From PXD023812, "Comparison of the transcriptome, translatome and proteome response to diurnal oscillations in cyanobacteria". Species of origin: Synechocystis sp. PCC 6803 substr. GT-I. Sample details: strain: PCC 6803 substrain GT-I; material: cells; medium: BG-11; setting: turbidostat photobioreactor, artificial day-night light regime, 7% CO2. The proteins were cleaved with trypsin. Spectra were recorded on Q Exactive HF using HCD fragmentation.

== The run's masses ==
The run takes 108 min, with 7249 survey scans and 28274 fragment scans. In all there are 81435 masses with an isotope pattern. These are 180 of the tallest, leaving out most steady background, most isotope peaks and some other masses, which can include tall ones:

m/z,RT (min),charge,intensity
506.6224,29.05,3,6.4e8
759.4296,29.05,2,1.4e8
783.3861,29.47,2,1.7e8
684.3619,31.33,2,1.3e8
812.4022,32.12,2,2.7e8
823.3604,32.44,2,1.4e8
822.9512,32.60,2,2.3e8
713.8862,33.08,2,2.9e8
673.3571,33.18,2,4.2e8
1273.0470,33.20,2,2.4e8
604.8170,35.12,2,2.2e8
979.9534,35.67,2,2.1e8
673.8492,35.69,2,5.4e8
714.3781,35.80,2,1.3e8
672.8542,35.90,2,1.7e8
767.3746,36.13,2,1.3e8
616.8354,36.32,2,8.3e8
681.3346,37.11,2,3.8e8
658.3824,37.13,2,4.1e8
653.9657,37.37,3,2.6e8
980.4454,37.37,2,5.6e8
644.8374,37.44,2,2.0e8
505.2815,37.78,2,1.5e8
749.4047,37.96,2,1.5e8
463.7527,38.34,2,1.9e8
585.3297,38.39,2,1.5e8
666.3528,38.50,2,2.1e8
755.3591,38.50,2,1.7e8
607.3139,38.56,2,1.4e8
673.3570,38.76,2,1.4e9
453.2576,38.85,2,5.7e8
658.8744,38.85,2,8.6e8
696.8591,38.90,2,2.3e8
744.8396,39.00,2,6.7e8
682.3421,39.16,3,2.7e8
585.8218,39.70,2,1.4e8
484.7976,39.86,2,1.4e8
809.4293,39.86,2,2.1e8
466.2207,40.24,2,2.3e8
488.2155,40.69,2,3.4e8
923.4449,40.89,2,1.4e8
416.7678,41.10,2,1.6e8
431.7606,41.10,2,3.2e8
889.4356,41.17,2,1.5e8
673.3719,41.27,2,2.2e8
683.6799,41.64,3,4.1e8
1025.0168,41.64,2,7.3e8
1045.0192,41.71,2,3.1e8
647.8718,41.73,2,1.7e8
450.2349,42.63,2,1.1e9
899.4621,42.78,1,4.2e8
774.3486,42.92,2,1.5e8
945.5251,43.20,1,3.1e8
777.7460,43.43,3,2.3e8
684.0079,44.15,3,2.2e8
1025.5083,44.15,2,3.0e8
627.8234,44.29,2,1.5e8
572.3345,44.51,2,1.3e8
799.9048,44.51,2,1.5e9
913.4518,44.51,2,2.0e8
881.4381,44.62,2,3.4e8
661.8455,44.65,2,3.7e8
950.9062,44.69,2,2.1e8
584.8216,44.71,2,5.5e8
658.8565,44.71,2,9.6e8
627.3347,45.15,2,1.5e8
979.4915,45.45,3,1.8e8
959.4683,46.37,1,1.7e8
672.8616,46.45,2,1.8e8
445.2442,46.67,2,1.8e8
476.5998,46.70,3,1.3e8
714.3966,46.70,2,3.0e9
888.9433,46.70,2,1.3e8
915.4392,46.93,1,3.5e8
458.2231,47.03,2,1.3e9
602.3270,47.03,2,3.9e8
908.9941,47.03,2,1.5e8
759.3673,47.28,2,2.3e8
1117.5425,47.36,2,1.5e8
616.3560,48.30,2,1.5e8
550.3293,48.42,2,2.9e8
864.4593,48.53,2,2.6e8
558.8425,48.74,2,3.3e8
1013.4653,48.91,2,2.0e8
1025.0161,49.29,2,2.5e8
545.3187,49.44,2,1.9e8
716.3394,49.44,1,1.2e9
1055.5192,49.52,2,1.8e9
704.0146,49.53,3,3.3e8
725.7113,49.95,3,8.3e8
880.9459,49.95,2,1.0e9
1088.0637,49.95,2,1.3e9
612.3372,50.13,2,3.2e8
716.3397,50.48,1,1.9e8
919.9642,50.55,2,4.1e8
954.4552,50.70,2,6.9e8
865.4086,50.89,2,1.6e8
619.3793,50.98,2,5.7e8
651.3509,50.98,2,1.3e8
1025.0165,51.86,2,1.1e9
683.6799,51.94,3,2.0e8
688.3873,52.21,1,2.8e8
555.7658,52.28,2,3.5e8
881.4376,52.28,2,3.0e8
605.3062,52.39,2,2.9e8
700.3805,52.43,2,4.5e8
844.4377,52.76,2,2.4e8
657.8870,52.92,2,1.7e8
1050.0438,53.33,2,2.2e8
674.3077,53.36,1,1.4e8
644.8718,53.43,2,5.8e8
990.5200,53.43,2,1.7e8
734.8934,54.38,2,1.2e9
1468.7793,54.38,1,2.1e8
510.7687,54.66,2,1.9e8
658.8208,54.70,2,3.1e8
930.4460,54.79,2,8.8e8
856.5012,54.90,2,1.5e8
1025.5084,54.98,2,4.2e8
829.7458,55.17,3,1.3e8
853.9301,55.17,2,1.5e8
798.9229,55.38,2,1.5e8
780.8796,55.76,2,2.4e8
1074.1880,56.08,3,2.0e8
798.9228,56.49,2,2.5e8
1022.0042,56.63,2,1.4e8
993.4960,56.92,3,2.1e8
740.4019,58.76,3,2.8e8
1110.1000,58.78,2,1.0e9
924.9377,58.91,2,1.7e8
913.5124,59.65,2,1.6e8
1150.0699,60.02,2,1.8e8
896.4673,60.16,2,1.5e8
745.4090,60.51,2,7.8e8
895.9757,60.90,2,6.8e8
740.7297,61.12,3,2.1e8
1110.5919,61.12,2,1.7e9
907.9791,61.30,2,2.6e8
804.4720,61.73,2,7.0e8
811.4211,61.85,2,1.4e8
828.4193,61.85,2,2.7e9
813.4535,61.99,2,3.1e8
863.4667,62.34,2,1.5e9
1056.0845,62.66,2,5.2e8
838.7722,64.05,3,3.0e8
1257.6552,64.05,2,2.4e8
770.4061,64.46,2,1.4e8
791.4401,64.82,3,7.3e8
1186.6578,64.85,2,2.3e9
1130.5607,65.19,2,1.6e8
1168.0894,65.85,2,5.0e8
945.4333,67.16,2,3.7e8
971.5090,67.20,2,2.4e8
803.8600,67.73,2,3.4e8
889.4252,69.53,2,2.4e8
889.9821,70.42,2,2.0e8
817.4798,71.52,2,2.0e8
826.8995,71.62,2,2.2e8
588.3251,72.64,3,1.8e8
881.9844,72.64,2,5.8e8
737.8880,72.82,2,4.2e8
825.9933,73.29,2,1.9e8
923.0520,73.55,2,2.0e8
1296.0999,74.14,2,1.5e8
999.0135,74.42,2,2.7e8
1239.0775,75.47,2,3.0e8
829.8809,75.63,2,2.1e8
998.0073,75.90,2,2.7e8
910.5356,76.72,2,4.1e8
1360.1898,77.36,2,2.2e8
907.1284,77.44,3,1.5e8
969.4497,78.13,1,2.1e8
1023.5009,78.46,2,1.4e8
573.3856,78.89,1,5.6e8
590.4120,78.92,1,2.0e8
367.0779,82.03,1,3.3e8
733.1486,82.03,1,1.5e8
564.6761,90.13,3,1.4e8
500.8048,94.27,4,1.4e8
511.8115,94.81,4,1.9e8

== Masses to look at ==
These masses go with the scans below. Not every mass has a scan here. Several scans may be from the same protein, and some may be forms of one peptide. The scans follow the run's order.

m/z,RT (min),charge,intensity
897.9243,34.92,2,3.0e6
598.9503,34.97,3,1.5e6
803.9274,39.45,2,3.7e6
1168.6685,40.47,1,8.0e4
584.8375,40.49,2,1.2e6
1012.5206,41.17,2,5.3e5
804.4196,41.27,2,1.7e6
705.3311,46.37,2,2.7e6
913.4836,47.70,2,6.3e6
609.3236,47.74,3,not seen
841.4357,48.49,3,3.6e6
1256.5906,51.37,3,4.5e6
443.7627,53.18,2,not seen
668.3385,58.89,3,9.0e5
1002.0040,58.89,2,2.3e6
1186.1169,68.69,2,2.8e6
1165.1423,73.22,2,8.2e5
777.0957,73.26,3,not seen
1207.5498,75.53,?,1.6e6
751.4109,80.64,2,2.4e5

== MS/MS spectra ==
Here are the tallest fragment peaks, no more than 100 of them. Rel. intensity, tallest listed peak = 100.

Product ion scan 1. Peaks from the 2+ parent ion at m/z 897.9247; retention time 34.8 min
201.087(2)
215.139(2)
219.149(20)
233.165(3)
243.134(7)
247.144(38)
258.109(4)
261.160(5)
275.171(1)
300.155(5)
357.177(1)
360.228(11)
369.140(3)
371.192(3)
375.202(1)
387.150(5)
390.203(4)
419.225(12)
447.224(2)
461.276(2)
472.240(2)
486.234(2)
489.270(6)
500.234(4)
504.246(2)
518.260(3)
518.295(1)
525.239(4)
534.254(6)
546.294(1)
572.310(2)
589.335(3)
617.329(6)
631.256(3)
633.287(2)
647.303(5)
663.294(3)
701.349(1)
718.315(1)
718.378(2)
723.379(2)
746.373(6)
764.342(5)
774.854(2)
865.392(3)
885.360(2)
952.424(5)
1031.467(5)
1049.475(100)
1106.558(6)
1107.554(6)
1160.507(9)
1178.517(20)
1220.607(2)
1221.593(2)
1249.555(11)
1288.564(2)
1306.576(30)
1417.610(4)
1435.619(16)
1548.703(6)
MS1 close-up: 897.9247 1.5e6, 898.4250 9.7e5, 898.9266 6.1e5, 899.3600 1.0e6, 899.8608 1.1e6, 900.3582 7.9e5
Peptide: VFLEGAEPSTTEDGSQK
Match probability: 99%
From: Slr1668 protein (slr1668, P74673)
Explained peaks: 201.087 (int. AE); 215.139 (int. LE-CO); 219.149 (a2); 233.165 (int. FL-CO); 243.134 (int. LE); 247.144 (b2); 258.109 (int. EGA); 261.160 (int. FL); 275.171 (y2); 300.155 (int. LEG); 360.228 (b3); 371.192 (int. LEGA); 387.150 (int. EGAE); 390.203 (int. FLE); 419.225 (y4); 447.224 (int. FLEG); 461.276 (a4); 489.270 (b4); 518.295 (a5); 525.239 (y10^2+); 534.254 (y5); 546.294 (b5); 589.335 (a6); 617.329 (b6); 631.256 (int. PSTTED); 663.294 (y6); 718.315 (y14^2+); 718.378 (a7); 746.373 (b7); 764.342 (y7); 774.854 (y15^2+); 865.392 (y8); 952.424 (y9); 1031.467 (y10-H2O); 1049.475 (y10); 1160.507 (y11-H2O); 1178.517 (y11); 1249.555 (y12); 1288.564 (y13-H2O); 1306.576 (y13); 1417.610 (y14-H2O); 1435.619 (y14); 1548.703 (y15)

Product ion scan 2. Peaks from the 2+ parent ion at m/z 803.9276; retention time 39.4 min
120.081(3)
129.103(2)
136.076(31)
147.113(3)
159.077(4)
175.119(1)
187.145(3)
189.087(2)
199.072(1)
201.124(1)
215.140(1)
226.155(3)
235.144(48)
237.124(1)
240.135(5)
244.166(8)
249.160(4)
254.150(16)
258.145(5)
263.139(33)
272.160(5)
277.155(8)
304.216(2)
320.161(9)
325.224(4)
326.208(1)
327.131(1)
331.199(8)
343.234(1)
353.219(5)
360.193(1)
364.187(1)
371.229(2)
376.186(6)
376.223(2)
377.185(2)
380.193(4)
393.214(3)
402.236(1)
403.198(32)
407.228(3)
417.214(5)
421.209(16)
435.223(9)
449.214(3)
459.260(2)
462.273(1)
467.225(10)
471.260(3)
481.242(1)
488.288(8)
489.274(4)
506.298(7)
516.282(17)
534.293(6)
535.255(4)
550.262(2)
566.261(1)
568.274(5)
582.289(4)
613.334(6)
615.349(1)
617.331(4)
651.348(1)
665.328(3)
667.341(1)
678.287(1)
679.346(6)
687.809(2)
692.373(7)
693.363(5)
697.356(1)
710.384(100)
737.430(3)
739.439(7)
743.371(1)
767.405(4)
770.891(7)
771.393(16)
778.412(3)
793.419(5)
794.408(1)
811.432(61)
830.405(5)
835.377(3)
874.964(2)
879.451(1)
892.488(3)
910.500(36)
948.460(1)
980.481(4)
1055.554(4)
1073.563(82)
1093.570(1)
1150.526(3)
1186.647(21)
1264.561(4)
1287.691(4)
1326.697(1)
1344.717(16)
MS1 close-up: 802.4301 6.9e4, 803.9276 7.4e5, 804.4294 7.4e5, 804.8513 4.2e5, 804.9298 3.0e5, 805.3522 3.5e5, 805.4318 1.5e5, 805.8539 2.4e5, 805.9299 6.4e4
Peptide: YVGTIYVTPPNASPK
Match probability: 99%
From: Slr1668 protein (slr1668, P74673)
Explained peaks: 129.103 (y1-H2O); 136.076 (Y immonium); 147.113 (y1); 159.077 (int. GT); 187.145 (int. TI-CO); 201.124 (int. VT); 215.140 (int. TI); 226.155 (y2-H2O); 235.144 (a2); 240.135 (int. VGT-H2O); 244.166 (y2); 249.160 (int. IY-CO); 254.150 (int. GTI-H2O); 258.145 (int. VGT); 263.139 (b2); 272.160 (int. GTI); 277.155 (int. IY); 320.161 (b3); 331.199 (y3); 364.187 (int. YVT); 371.229 (int. VGTI); 376.223 (int. IYV); 380.193 (int. PPNA); 393.214 (a4); 402.236 (y4); 403.198 (b4-H2O); 421.209 (b4); 435.223 (int. GTIY); 467.225 (int. PPNAS); 506.298 (a5); 516.282 (y5); 534.293 (b5); 613.334 (y6); 679.346 (b6-H2O); 692.373 (y7-H2O); 693.363 (y7-NH3); 697.356 (b6); 710.384 (y7); 778.412 (b7-H2O); 793.419 (y8-H2O); 794.408 (y8-NH3); 811.432 (y8); 892.488 (y9-H2O); 910.500 (y9); 1055.554 (y10-H2O); 1073.563 (y10); 1186.647 (y11); 1287.691 (y12); 1326.697 (y13-H2O); 1344.717 (y13)
Apparently also in the isolation window: DTQNSDLNWC[+57.0215]EVK [z=2] - 535.255 (y4); 835.377 (y6); 948.460 (y7); 1150.526 (y9); 1264.561 (y10)

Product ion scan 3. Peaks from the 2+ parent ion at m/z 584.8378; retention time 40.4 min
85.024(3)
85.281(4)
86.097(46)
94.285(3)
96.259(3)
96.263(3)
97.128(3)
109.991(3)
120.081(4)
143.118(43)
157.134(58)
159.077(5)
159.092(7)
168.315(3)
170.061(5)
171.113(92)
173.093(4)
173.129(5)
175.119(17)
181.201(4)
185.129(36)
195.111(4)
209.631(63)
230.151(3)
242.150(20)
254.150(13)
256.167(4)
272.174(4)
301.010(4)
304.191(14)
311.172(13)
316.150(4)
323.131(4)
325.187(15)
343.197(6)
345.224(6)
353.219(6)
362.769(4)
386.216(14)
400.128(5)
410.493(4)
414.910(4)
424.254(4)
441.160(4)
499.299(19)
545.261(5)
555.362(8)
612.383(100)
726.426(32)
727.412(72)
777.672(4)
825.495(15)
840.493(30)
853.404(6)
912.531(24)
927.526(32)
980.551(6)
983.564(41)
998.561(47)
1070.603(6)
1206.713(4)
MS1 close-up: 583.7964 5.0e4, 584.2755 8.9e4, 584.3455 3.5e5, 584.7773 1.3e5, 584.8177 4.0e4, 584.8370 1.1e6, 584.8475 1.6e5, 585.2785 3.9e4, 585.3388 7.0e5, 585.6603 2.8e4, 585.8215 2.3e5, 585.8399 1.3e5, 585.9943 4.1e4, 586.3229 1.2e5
Peptide: VAASLDGPIGIR
Match probability: 99%
From: Slr0769 protein (slr0769, Q55604)
Explained peaks: 86.097 (L/I immonium); 143.118 (a2); 159.077 (int. AS); 171.113 (b2); 175.119 (y1); 242.150 (b3); 311.172 (b4-H2O); 316.150 (int. SLD); 325.187 (int. GPIG); 343.197 (int. AASL); 345.224 (y3); 424.254 (b5-H2O); 555.362 (y5); 612.383 (y6); 727.412 (y7); 840.493 (y8); 927.526 (y9); 980.551 (y10-H2O); 998.561 (y10)

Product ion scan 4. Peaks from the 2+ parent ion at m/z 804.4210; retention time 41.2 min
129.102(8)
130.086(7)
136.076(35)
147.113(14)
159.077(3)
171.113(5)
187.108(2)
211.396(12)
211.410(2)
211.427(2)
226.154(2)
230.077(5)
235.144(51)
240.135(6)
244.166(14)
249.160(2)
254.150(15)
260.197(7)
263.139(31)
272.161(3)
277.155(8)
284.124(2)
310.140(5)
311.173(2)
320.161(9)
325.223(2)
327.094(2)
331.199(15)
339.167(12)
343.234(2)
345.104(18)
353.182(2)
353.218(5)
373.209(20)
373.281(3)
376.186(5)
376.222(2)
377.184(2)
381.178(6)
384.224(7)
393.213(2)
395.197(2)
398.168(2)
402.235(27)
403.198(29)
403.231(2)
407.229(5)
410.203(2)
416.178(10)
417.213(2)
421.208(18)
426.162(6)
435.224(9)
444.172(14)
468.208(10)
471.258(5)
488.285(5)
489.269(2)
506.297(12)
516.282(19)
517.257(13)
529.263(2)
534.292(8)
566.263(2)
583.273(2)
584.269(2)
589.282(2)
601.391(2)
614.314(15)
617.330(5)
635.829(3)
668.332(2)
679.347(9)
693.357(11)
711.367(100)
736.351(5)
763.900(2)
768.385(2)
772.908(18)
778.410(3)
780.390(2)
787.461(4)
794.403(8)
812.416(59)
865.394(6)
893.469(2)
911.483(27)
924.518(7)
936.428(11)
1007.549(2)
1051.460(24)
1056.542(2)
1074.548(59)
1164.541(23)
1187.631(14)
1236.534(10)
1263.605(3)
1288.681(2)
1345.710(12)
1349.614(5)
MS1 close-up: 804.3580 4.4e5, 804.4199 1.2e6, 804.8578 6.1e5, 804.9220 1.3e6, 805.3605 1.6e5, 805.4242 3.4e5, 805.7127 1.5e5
Against scan 2, the neutral mass is about 0.99 Da heavier. Shared peaks include scan 2's b2, b3, b4, b5, y1, y2, y3 and y4. Moved by the same mass: that scan's y5 to 517.257, y6 to 614.314, y7 to 711.367, y8 to 812.416, y9 to 911.483.
Peptide: YVGTIYVTPPN[+0.9840]ASPK
Match probability: 99%
From: Slr1668 protein (slr1668, P74673)
Explained peaks: 129.102 (y1-H2O); 130.086 (y1-NH3); 136.076 (Y immonium); 147.113 (y1); 159.077 (int. GT); 226.154 (y2-H2O); 235.144 (a2); 244.166 (y2); 249.160 (int. IY-CO); 254.150 (int. GTI-H2O); 263.139 (b2); 272.161 (int. GTI); 277.155 (int. IY); 284.124 (int. PN[+0.9840]A); 310.140 (int. PPN[+0.9840]); 320.161 (b3); 331.199 (y3); 376.222 (int. IYV); 381.178 (int. PPN[+0.9840]A); 384.224 (y4-H2O); 393.213 (a4); 402.235 (y4); 403.198 (b4-H2O); 421.208 (b4); 435.224 (int. GTIY); 468.208 (int. PPN[+0.9840]AS); 506.297 (a5); 516.282 (b5-H2O); 517.257 (y5); 529.263 (y10-NH3^2+); 534.292 (b5); 614.314 (y6); 679.347 (b6-H2O); 693.357 (y7-H2O); 711.367 (y7); 778.410 (b7-H2O); 794.403 (y8-H2O); 812.416 (y8); 893.469 (y9-H2O); 911.483 (y9); 1056.542 (y10-H2O); 1074.548 (y10); 1187.631 (y11); 1288.681 (y12); 1345.710 (y13)

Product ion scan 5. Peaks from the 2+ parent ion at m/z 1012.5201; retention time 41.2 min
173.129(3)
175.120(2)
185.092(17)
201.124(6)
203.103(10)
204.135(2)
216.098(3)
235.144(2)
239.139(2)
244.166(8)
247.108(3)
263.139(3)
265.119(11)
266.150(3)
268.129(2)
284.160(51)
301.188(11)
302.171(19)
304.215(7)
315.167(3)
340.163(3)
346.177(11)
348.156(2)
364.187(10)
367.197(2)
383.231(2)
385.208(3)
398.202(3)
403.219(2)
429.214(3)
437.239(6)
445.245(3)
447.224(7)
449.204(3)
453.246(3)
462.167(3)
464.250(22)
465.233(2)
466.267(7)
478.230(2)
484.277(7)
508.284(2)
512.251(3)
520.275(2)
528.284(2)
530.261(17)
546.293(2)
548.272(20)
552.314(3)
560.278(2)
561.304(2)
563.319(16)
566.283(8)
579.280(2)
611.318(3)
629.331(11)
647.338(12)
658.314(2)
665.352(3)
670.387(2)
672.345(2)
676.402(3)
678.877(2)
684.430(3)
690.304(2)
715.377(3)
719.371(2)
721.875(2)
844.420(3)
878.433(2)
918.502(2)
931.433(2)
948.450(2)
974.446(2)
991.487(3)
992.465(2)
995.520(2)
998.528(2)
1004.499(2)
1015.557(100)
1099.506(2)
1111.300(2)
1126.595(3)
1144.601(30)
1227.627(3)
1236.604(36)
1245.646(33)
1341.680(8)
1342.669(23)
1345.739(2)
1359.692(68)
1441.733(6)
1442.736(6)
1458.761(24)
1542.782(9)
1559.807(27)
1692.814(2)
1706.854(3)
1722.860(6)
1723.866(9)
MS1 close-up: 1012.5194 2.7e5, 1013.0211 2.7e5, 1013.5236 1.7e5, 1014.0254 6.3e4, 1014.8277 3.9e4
Peptide: TTVYTVNTEPNQIVYGPK
Match probability: 99%
From: Sll1784 protein (sll1784, P73601)
Explained peaks: 173.129 (int. TV-CO); 185.092 (b2-H2O); 201.124 (int. TV); 203.103 (b2); 216.098 (int. NT); 235.144 (int. VY-CO); 244.166 (y2); 247.108 (int. YT-H2O); 263.139 (int. VY); 265.119 (int. YT); 284.160 (b3-H2O); 301.188 (y3); 302.171 (b3); 315.167 (int. TVN); 340.163 (int. PNQ); 346.177 (int. TVY-H2O); 364.187 (int. TVY); 437.239 (a4); 447.224 (b4-H2O); 453.246 (int. PNQI); 464.250 (y4); 465.233 (b4); 478.230 (int. YTVN); 508.284 (y9^2+); 546.293 (y5-NH3); 548.272 (b5-H2O); 552.314 (int. PNQIV); 563.319 (y5); 566.283 (b5); 647.338 (b6-H2O); 665.352 (b6); 676.402 (y6); 715.377 (int. PNQIVY); 918.502 (y8); 992.465 (b9-NH3); 998.528 (y9-NH3); 1015.557 (y9); 1126.595 (y10-H2O); 1144.601 (y10); 1227.627 (y11-H2O); 1245.646 (y11); 1341.680 (y12-H2O); 1342.669 (y12-NH3); 1359.692 (y12); 1441.733 (y13-NH3); 1442.736 (y13-NH3 13C); 1458.761 (y13); 1542.782 (b14-H2O); 1559.807 (y14); 1722.860 (y15); 1723.866 (b15)

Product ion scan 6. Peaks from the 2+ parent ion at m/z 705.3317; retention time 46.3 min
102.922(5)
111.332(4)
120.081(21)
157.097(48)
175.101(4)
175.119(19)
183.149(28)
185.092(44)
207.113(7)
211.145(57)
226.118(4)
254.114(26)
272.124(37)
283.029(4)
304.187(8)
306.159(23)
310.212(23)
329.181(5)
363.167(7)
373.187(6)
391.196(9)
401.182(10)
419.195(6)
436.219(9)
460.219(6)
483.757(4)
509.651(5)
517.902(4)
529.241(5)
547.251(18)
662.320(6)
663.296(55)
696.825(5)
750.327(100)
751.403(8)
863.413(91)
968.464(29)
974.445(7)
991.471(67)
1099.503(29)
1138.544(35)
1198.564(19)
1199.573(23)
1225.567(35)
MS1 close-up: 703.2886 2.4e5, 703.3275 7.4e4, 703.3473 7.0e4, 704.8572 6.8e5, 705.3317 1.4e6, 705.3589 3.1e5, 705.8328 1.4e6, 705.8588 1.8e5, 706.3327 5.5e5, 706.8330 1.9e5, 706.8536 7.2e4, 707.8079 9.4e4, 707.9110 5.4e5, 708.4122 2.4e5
Peptide: SPSFQLSPMEMR
Match probability: 99%
From: Slr1668 protein (slr1668, P74673)
Explained peaks: 120.081 (F immonium); 157.097 (a2); 175.119 (y1); 185.092 (b2); 254.114 (b3-H2O); 272.124 (b3); 306.159 (y2); 329.181 (int. QLS); 363.167 (int. SFQ); 391.196 (a4); 401.182 (b4-H2O); 419.195 (b4); 460.219 (int. PSFQ); 529.241 (b5-H2O); 547.251 (b5); 663.296 (y5); 696.825 (precursor-NH3^2+); 750.327 (y6); 863.413 (y7); 974.445 (y8-NH3); 991.471 (y8); 1138.544 (y9); 1225.567 (y10)

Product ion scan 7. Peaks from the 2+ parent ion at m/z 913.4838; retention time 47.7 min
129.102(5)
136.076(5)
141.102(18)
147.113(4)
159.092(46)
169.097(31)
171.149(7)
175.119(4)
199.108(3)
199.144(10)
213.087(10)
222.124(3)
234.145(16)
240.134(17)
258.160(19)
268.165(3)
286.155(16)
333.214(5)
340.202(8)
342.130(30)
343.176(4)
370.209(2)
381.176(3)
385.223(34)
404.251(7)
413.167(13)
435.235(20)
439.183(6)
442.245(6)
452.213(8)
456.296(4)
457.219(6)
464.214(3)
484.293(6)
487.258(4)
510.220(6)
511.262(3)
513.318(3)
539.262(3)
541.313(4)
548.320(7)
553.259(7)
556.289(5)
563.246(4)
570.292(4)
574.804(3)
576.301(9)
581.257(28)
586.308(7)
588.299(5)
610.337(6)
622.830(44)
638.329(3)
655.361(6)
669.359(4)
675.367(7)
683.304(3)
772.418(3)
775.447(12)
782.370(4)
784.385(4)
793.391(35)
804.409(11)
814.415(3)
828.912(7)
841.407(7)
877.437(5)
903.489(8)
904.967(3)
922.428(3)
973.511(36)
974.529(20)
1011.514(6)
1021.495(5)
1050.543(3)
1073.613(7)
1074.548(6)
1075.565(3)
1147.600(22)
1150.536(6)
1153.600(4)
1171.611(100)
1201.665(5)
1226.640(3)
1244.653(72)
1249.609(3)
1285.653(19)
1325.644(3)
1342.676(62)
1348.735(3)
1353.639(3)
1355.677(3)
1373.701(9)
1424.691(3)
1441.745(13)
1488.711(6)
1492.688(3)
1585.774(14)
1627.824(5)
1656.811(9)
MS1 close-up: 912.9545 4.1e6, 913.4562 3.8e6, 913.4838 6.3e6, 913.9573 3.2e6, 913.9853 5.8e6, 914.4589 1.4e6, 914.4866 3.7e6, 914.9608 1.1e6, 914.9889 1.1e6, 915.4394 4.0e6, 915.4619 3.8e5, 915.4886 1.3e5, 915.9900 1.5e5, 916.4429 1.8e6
Peptide: VVWVGNPTPAQELPYR
Match probability: 99%
From: Slr1668 protein (slr1668, P74673)
Explained peaks: 136.076 (Y immonium); 159.092 (W immonium); 171.149 (a2); 175.119 (y1); 199.144 (b2); 343.176 (int. WVG); 385.223 (b3); 435.235 (y3); 442.245 (int. VWVG); 456.296 (a4); 457.219 (int. WVGN); 484.293 (b4); 487.258 (y8^2+); 513.318 (a5); 541.313 (b5); 548.320 (y4); 586.308 (y10^2+); 638.329 (b6-NH3); 655.361 (b6); 814.415 (y14^2+); 904.967 (precursor-NH3^2+); 973.511 (y8); 1153.600 (y10-H2O); 1171.611 (y10); 1285.653 (y11); 1325.644 (y12-NH3); 1342.676 (y12); 1441.745 (y13); 1627.824 (y14)

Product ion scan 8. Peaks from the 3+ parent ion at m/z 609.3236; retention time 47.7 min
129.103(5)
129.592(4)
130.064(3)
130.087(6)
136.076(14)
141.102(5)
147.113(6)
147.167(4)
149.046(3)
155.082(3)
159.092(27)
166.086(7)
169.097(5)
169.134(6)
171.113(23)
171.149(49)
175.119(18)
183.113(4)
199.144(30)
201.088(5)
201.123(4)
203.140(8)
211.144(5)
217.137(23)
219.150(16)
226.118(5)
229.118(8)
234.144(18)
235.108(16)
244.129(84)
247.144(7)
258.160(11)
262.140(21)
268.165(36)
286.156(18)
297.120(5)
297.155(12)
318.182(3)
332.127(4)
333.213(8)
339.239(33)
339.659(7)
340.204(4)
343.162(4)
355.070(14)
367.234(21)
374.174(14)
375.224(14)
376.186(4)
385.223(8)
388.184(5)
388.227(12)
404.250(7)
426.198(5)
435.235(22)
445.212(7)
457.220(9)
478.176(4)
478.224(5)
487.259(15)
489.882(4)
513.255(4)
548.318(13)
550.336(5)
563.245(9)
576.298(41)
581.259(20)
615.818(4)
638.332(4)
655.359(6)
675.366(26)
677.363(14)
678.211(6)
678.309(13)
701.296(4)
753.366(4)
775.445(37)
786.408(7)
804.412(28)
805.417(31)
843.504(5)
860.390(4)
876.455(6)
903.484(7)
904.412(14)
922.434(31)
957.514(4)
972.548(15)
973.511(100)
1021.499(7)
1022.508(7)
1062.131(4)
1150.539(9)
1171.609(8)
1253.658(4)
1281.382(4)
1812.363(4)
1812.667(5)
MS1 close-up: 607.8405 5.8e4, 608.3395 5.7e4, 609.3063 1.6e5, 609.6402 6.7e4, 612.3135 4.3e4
The same neutral mass as scan 7, at another charge and at about the same time. Shared peaks include that scan's b3, b6, y1, y3, y4, y8, y8^2+ and y10.
Peptide: VVWVGNPTPAQELPYR
Match probability: 99%
From: Slr1668 protein (slr1668, P74673)
Explained peaks: 136.076 (Y immonium); 159.092 (W immonium); 171.149 (a2); 175.119 (y1); 199.144 (b2); 297.155 (int. PAQ); 385.223 (b3); 426.198 (int. PAQE); 435.235 (y3); 457.220 (int. WVGN); 487.259 (y8^2+); 548.318 (y4); 576.298 (y15^3+); 638.332 (b6-NH3); 655.359 (b6); 677.363 (y5); 805.417 (y6); 876.455 (y7); 973.511 (y8); 1171.609 (y10)

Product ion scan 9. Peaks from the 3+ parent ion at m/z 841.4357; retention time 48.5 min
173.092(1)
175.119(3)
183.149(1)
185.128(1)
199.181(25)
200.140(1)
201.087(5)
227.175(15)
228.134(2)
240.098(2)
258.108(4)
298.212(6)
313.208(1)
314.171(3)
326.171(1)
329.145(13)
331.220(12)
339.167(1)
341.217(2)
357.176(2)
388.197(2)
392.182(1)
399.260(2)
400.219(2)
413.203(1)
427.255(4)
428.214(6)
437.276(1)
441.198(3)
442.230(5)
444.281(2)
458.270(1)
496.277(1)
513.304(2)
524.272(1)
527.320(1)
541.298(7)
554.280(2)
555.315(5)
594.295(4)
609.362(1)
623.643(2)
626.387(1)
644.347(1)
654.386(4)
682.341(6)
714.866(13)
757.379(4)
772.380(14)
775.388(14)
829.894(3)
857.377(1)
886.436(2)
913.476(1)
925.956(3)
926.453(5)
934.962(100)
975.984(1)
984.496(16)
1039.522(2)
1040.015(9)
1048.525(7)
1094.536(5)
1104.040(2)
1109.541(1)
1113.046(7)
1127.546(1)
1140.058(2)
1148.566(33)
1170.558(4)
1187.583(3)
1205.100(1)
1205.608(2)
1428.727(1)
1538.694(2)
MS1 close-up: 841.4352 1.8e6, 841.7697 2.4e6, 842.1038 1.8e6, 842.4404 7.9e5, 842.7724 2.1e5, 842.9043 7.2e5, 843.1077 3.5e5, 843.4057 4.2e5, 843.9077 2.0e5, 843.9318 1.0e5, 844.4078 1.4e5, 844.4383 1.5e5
Peptide: IIAEQVPIDDLQPTVDMPTDRR
Match probability: 99%
From: Slr1668 protein (slr1668, P74673)
Explained peaks: 173.092 (int. AE-CO); 175.119 (y1); 185.128 (int. IA); 199.181 (a2); 200.140 (int. QV-CO); 201.087 (int. AE); 227.175 (b2); 228.134 (int. QV); 240.098 (int. EQ-H2O); 258.108 (int. EQ); 298.212 (b3); 313.208 (y2-H2O); 314.171 (int. IAE); 326.171 (int. PID); 329.145 (int. AEQ); 331.220 (y2); 339.167 (int. EQV-H2O); 357.176 (int. EQV); 388.197 (y6^2+); 399.260 (a4); 413.203 (int. PTVD); 427.255 (b4); 428.214 (int. AEQV); 441.198 (int. PIDD); 442.230 (int. IAEQ); 527.320 (a5); 554.280 (int. PIDDL); 555.315 (b5); 594.295 (y10^2+); 626.387 (a6); 644.347 (y5); 654.386 (b6); 682.341 (int. PIDDLQ); 714.866 (y12^2+); 757.379 (y6-H2O); 772.380 (y13^2+); 775.388 (y6); 829.894 (y14^2+); 886.436 (y15^2+); 925.956 (y16-H2O^2+); 926.453 (y16-NH3^2+); 934.962 (y16^2+); 975.984 (y17-NH3^2+); 984.496 (y17^2+); 1039.522 (y18-H2O^2+); 1040.015 (y18-NH3^2+); 1048.525 (y18^2+); 1104.040 (y19-H2O^2+); 1113.046 (y19^2+); 1140.058 (y20-NH3^2+); 1148.566 (y20^2+); 1170.558 (y10-NH3); 1187.583 (y10); 1205.100 (y21^2+); 1205.608 (y21^2+ 13C); 1428.727 (y12)

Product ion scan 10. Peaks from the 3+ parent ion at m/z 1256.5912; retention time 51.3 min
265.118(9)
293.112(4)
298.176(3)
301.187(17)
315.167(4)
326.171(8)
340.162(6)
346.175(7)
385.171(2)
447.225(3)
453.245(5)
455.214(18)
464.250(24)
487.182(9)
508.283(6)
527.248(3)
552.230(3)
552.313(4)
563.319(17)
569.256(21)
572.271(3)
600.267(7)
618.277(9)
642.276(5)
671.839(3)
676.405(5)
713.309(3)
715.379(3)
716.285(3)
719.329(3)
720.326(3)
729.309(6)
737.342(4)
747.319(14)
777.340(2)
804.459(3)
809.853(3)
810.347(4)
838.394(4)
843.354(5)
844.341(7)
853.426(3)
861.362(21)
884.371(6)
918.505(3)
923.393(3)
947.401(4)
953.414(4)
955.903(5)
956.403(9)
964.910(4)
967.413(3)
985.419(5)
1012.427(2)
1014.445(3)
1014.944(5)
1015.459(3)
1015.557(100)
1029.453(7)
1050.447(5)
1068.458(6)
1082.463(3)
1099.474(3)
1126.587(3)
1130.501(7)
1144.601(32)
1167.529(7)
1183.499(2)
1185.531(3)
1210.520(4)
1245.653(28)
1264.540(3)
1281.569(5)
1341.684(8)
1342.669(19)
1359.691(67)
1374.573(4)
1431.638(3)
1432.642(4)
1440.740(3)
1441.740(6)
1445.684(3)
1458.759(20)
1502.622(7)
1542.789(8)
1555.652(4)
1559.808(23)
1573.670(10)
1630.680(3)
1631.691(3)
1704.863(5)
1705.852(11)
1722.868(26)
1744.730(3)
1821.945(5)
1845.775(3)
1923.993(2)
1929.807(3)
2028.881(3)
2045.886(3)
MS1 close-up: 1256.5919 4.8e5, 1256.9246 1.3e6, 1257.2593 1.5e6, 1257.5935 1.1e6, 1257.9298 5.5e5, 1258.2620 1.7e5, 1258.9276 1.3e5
Compared with scan 5, this peptide measures about 1743.73 Da heavier. Recurring here: scan 5's y9, y9^2+, y10, y11, y12, y13, y14 and y15. Moved by the same mass: scan 5's b3 to 2045.886 (b19 here).
Peptide: EYPDLENPATDEQAGNTTVYTVNTEPNQIVYGPK
Match probability: 99%
From: Sll1784 protein (sll1784, P73601)
Explained peaks: 265.118 (a2); 293.112 (b2); 301.187 (y3); 315.167 (int. TVN); 326.171 (int. PDL); 340.162 (int. PNQ); 385.171 (int. PATD); 447.225 (y4-NH3); 453.245 (int. PNQI); 455.214 (int. PDLE); 464.250 (y4); 487.182 (b4-H2O); 508.283 (y9^2+); 552.313 (int. PNQIV); 563.319 (y5); 569.256 (int. PDLEN); 600.267 (b5-H2O); 618.277 (b5); 642.276 (int. PATDEQ); 671.839 (y12-NH3^2+); 676.405 (y6); 715.379 (int. PNQIVY); 719.329 (a6); 729.309 (b6-H2O); 747.319 (b6); 804.459 (y7); 843.354 (b7-H2O); 844.341 (b7-NH3); 853.426 (y15-NH3^2+); 861.362 (b7); 918.505 (y8); 1012.427 (b9-NH3); 1015.557 (y9); 1029.453 (b9); 1126.587 (y10-H2O); 1130.501 (b10); 1144.601 (y10); 1245.653 (y11); 1341.684 (y12-H2O); 1342.669 (y12-NH3); 1359.691 (y12); 1374.573 (b12); 1440.740 (y13-H2O); 1441.740 (y13-NH3); 1445.684 (y27-NH3^2+); 1458.759 (y13); 1502.622 (b13); 1542.789 (y14-NH3); 1555.652 (b14-H2O); 1559.808 (y14); 1573.670 (b14); 1630.680 (b15); 1631.691 (b15 13C); 1704.863 (y15-H2O); 1705.852 (y15-NH3); 1722.868 (y15); 1744.730 (b16); 1821.945 (y16); 1845.775 (b17); 1929.807 (b18-NH3); 2028.881 (b19-NH3); 2045.886 (b19)

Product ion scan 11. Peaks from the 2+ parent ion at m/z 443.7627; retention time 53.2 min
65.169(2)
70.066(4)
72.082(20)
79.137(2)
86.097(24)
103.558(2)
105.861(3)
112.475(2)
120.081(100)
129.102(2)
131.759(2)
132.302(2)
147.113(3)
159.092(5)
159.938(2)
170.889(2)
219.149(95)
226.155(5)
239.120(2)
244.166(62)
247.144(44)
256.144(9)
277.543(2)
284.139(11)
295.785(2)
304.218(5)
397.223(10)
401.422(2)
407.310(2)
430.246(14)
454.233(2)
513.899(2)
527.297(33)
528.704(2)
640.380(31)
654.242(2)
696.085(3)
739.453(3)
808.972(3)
Peptide: FVLPWPK
Match probability: 99%
From: Slr1668 protein (slr1668, P74673)
Explained peaks: 70.066 (P immonium); 72.082 (V immonium); 86.097 (L/I immonium); 120.081 (F immonium); 129.102 (y1-H2O); 147.113 (y1); 159.092 (W immonium); 219.149 (a2); 226.155 (y2-H2O); 244.166 (y2); 247.144 (b2); 256.144 (int. PW-CO); 284.139 (int. PW); 397.223 (int. LPW); 430.246 (y3); 527.297 (y4); 640.380 (y5); 739.453 (y6)

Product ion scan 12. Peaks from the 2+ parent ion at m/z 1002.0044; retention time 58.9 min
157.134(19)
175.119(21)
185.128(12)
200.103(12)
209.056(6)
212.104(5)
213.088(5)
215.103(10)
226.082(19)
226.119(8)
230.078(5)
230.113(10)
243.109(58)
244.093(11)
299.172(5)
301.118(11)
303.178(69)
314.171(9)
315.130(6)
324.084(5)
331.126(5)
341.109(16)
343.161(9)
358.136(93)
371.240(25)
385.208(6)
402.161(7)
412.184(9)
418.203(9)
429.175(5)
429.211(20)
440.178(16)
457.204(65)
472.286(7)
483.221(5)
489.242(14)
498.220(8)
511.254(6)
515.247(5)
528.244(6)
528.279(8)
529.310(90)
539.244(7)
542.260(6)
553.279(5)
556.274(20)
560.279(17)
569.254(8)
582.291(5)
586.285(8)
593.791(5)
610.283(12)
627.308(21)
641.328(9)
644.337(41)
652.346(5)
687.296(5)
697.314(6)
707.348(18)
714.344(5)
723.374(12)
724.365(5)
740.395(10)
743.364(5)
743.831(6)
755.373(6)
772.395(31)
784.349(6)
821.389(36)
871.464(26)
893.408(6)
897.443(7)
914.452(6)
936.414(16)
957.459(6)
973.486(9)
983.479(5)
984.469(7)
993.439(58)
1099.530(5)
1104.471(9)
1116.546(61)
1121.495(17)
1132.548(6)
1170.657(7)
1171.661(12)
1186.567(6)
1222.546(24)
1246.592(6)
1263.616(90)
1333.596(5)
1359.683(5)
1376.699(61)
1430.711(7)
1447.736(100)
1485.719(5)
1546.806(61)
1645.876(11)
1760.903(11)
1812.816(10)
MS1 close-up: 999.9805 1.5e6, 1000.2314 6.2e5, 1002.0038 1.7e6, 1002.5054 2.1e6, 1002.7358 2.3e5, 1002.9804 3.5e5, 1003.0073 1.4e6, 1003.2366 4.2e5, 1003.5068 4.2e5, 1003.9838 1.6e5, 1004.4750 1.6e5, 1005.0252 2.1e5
Peptide: NQDVVALFNMVQN[+0.9840]GTPVR
Match probability: 99%
From: Slr0769 protein (slr0769, Q55604)
Explained peaks: 157.134 (int. AL-CO); 175.119 (y1); 185.128 (int. AL); 215.103 (int. DV); 226.082 (b2-NH3); 243.109 (b2); 244.093 (int. QD); 314.171 (int. DVV); 341.109 (b3-NH3); 343.161 (int. QDV); 358.136 (b3); 371.240 (y3); 385.208 (int. DVVA); 402.161 (int. QN[+0.9840]GT); 429.211 (a4); 440.178 (b4-NH3); 457.204 (b4); 472.286 (y4); 528.279 (a5); 529.310 (y5); 539.244 (b5-NH3); 556.274 (b5); 610.283 (b6-NH3); 627.308 (b6); 644.337 (y6); 723.374 (b7-NH3); 740.395 (b7); 755.373 (y7-NH3); 772.395 (y7); 871.464 (y8); 1099.530 (y10-NH3); 1116.546 (y10); 1132.548 (b10); 1246.592 (y11-NH3); 1263.616 (y11); 1359.683 (b12); 1376.699 (y12); 1430.711 (y13-NH3); 1447.736 (y13); 1546.806 (y14); 1645.876 (y15); 1760.903 (y16)

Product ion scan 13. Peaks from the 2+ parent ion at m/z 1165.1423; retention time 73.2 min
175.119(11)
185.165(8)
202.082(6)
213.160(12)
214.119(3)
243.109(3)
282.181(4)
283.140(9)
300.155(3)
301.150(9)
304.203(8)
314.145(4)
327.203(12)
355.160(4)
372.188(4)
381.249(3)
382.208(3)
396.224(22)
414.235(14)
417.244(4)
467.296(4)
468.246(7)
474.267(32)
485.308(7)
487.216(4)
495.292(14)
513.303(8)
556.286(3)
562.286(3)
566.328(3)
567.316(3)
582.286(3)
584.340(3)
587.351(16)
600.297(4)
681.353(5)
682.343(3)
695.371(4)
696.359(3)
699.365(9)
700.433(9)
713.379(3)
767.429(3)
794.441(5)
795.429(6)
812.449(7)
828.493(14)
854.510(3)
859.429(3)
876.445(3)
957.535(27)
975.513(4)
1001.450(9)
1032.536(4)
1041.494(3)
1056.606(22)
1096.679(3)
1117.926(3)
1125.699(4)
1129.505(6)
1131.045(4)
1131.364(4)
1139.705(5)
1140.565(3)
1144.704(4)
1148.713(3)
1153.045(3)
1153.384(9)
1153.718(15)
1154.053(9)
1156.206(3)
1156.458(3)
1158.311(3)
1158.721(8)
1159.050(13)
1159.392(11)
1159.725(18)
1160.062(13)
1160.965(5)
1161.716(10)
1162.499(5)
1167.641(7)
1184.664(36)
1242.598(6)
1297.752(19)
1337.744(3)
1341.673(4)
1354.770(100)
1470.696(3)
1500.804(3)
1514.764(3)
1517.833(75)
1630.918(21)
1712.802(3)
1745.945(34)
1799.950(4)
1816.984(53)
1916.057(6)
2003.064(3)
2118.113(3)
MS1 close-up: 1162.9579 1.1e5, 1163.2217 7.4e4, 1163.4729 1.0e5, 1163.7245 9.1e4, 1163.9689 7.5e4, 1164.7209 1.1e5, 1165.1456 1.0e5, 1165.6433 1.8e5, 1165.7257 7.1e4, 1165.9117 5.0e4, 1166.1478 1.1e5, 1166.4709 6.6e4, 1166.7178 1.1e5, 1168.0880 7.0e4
Peptide: LVNSVADLYGLQVEQLLGLER
Match probability: 99%
From: DNA ligase (ligA, P72588)
Explained peaks: 175.119 (y1); 185.165 (a2); 202.082 (int. NS); 213.160 (b2); 214.119 (int. VN); 283.140 (int. VNS-H2O); 300.155 (int. ADL); 301.150 (int. VNS); 327.203 (b3); 372.188 (int. NSVA); 396.224 (b4-H2O); 414.235 (b4); 417.244 (y3); 474.267 (y4); 485.308 (a5); 495.292 (b5-H2O); 513.303 (b5); 566.328 (b6-H2O); 567.316 (b6-NH3); 584.340 (b6); 587.351 (y5); 681.353 (b7-H2O); 682.343 (b7-NH3); 699.365 (b7); 700.433 (y6); 794.441 (b8-H2O); 795.429 (b8-NH3); 812.449 (b8); 828.493 (y7); 957.535 (y8); 975.513 (b9); 1032.536 (b10); 1056.606 (y9); 1167.641 (y10-NH3); 1184.664 (y10); 1297.752 (y11); 1337.744 (y12-NH3); 1354.770 (y12); 1500.804 (y13-NH3); 1517.833 (y13); 1630.918 (y14); 1745.945 (y15); 1799.950 (y16-NH3); 1816.984 (y16); 1916.057 (y17); 2003.064 (y18)

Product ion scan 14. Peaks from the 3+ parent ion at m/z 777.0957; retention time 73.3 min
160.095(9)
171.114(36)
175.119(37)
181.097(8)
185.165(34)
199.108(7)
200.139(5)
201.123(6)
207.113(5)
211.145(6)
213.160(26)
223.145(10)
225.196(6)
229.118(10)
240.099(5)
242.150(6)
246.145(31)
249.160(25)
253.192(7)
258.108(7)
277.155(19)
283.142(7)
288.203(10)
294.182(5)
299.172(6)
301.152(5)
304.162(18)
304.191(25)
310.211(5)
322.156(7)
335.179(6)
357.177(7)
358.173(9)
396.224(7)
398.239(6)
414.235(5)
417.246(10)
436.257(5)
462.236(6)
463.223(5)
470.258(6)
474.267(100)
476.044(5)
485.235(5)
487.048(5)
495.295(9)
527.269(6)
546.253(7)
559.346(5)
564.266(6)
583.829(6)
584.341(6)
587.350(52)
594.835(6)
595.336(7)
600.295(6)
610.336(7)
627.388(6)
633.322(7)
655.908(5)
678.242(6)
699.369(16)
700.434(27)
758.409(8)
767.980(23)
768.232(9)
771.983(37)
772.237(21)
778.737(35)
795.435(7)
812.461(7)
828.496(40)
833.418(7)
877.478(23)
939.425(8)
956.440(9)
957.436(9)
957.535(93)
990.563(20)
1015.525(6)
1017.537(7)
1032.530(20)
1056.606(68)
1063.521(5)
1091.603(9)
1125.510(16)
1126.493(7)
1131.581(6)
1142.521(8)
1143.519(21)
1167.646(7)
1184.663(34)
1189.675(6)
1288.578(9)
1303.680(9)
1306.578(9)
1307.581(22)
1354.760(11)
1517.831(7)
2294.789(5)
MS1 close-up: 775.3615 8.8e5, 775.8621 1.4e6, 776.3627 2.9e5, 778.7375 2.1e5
Same neutral mass as scan 13, in a different charge state and at about the same time. The peaks in common include that scan's y5, y6, y7, y8, y9, y10, y12 and y13.
Peptide: LVNSVADLYGLQVEQLLGLER
Match probability: 99%
From: DNA ligase (ligA, P72588)
Explained peaks: 171.114 (int. VA); 175.119 (y1); 185.165 (a2); 201.123 (int. DL-CO); 213.160 (b2); 229.118 (int. DL); 240.099 (int. EQ-H2O); 242.150 (int. LQ); 249.160 (int. LY-CO); 258.108 (int. EQ); 277.155 (int. LY); 283.142 (int. VNS-H2O); 294.182 (y5^2+); 299.172 (int. GLQ); 301.152 (int. VNS); 304.162 (y2); 357.177 (int. QVE); 396.224 (b4-H2O); 398.239 (int. GLQV); 414.235 (b4); 417.246 (y3); 462.236 (int. YGLQ); 470.258 (int. LQVE); 474.267 (y4); 485.235 (int. QVEQ); 495.295 (b5-H2O); 583.829 (y10-H2O^2+); 584.341 (b6); 587.350 (y5); 699.369 (b7); 700.434 (y6); 828.496 (y7); 957.535 (y8); 1032.530 (b10); 1056.606 (y9); 1167.646 (y10-NH3); 1184.663 (y10); 1354.760 (y12); 1517.831 (y13)

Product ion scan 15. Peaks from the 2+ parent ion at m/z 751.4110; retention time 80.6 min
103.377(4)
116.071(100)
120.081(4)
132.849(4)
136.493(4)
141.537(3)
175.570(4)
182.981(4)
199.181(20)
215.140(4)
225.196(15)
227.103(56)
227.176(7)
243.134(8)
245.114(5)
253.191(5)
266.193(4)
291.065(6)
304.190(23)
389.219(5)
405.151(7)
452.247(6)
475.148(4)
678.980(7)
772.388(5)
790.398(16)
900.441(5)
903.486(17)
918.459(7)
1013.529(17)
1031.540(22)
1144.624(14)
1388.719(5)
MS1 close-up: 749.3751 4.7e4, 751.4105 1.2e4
Peptide: LLSEAEFLQLLEP
Match probability: 99%
From: DNA ligase (ligA, P72588)
Explained peaks: 116.071 (y1); 120.081 (F immonium); 199.181 (a2); 215.140 (int. LE-CO); 227.103 (y2-H2O); 227.176 (b2); 243.134 (int. LE); 245.114 (y2); 389.219 (int. FLQ); 772.388 (b7-H2O); 790.398 (b7); 903.486 (b8); 1013.529 (b9-H2O); 1031.540 (b9); 1144.624 (b10); 1388.719 (y12)

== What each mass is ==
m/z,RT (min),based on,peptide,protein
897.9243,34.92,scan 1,VFLEGAEPSTTEDGSQK,Slr1668 protein (P74673)
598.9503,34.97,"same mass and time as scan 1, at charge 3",VFLEGAEPSTTEDGSQK,Slr1668 protein (P74673)
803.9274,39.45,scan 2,YVGTIYVTPPNASPK,Slr1668 protein (P74673)
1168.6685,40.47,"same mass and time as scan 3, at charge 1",VAASLDGPIGIR,Slr0769 protein (Q55604)
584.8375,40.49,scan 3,VAASLDGPIGIR,Slr0769 protein (Q55604)
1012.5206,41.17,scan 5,TTVYTVNTEPNQIVYGPK,Sll1784 protein (P73601)
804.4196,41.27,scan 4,YVGTIYVTPPN[+0.9840]ASPK,Slr1668 protein (P74673)
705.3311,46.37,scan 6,SPSFQLSPMEMR,Slr1668 protein (P74673)
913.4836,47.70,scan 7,VVWVGNPTPAQELPYR,Slr1668 protein (P74673)
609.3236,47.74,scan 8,VVWVGNPTPAQELPYR,Slr1668 protein (P74673)
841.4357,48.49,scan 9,IIAEQVPIDDLQPTVDMPTDRR,Slr1668 protein (P74673)
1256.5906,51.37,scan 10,EYPDLENPATDEQAGNTTVYTVNTEPNQIVYGPK,Sll1784 protein (P73601)
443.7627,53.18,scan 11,FVLPWPK,Slr1668 protein (P74673)
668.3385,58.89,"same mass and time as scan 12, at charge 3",NQDVVALFNMVQN[+0.9840]GTPVR,Slr0769 protein (Q55604)
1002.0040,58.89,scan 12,NQDVVALFNMVQN[+0.9840]GTPVR,Slr0769 protein (Q55604)
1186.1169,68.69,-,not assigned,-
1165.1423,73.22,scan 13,LVNSVADLYGLQVEQLLGLER,ligA
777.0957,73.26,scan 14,LVNSVADLYGLQVEQLLGLER,ligA
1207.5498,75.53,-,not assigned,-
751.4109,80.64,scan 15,LLSEAEFLQLLEP,ligA

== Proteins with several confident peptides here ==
- Scans 1, 2, 4, 6, 7, 8, 9 and 11: 6 peptides of Slr1668 protein (slr1668, P74673). These scans cover residues 51-62, 129-166, 176-207 and 260-266 of its 280 residues.
- Scans 3 and 12: 2 peptides of Slr0769 protein (slr0769, Q55604). These scans cover residues 133-144 and 182-199 of its 204 residues.
- Scans 5 and 10: 2 peptides of Sll1784 protein (sll1784, P73601). These scans cover residues 111-144 of its 267 residues.
- Scans 13, 14 and 15: 2 peptides of DNA ligase (ligA, P72588). These scans cover residues 465-485 and 657-669 of its 669 residues.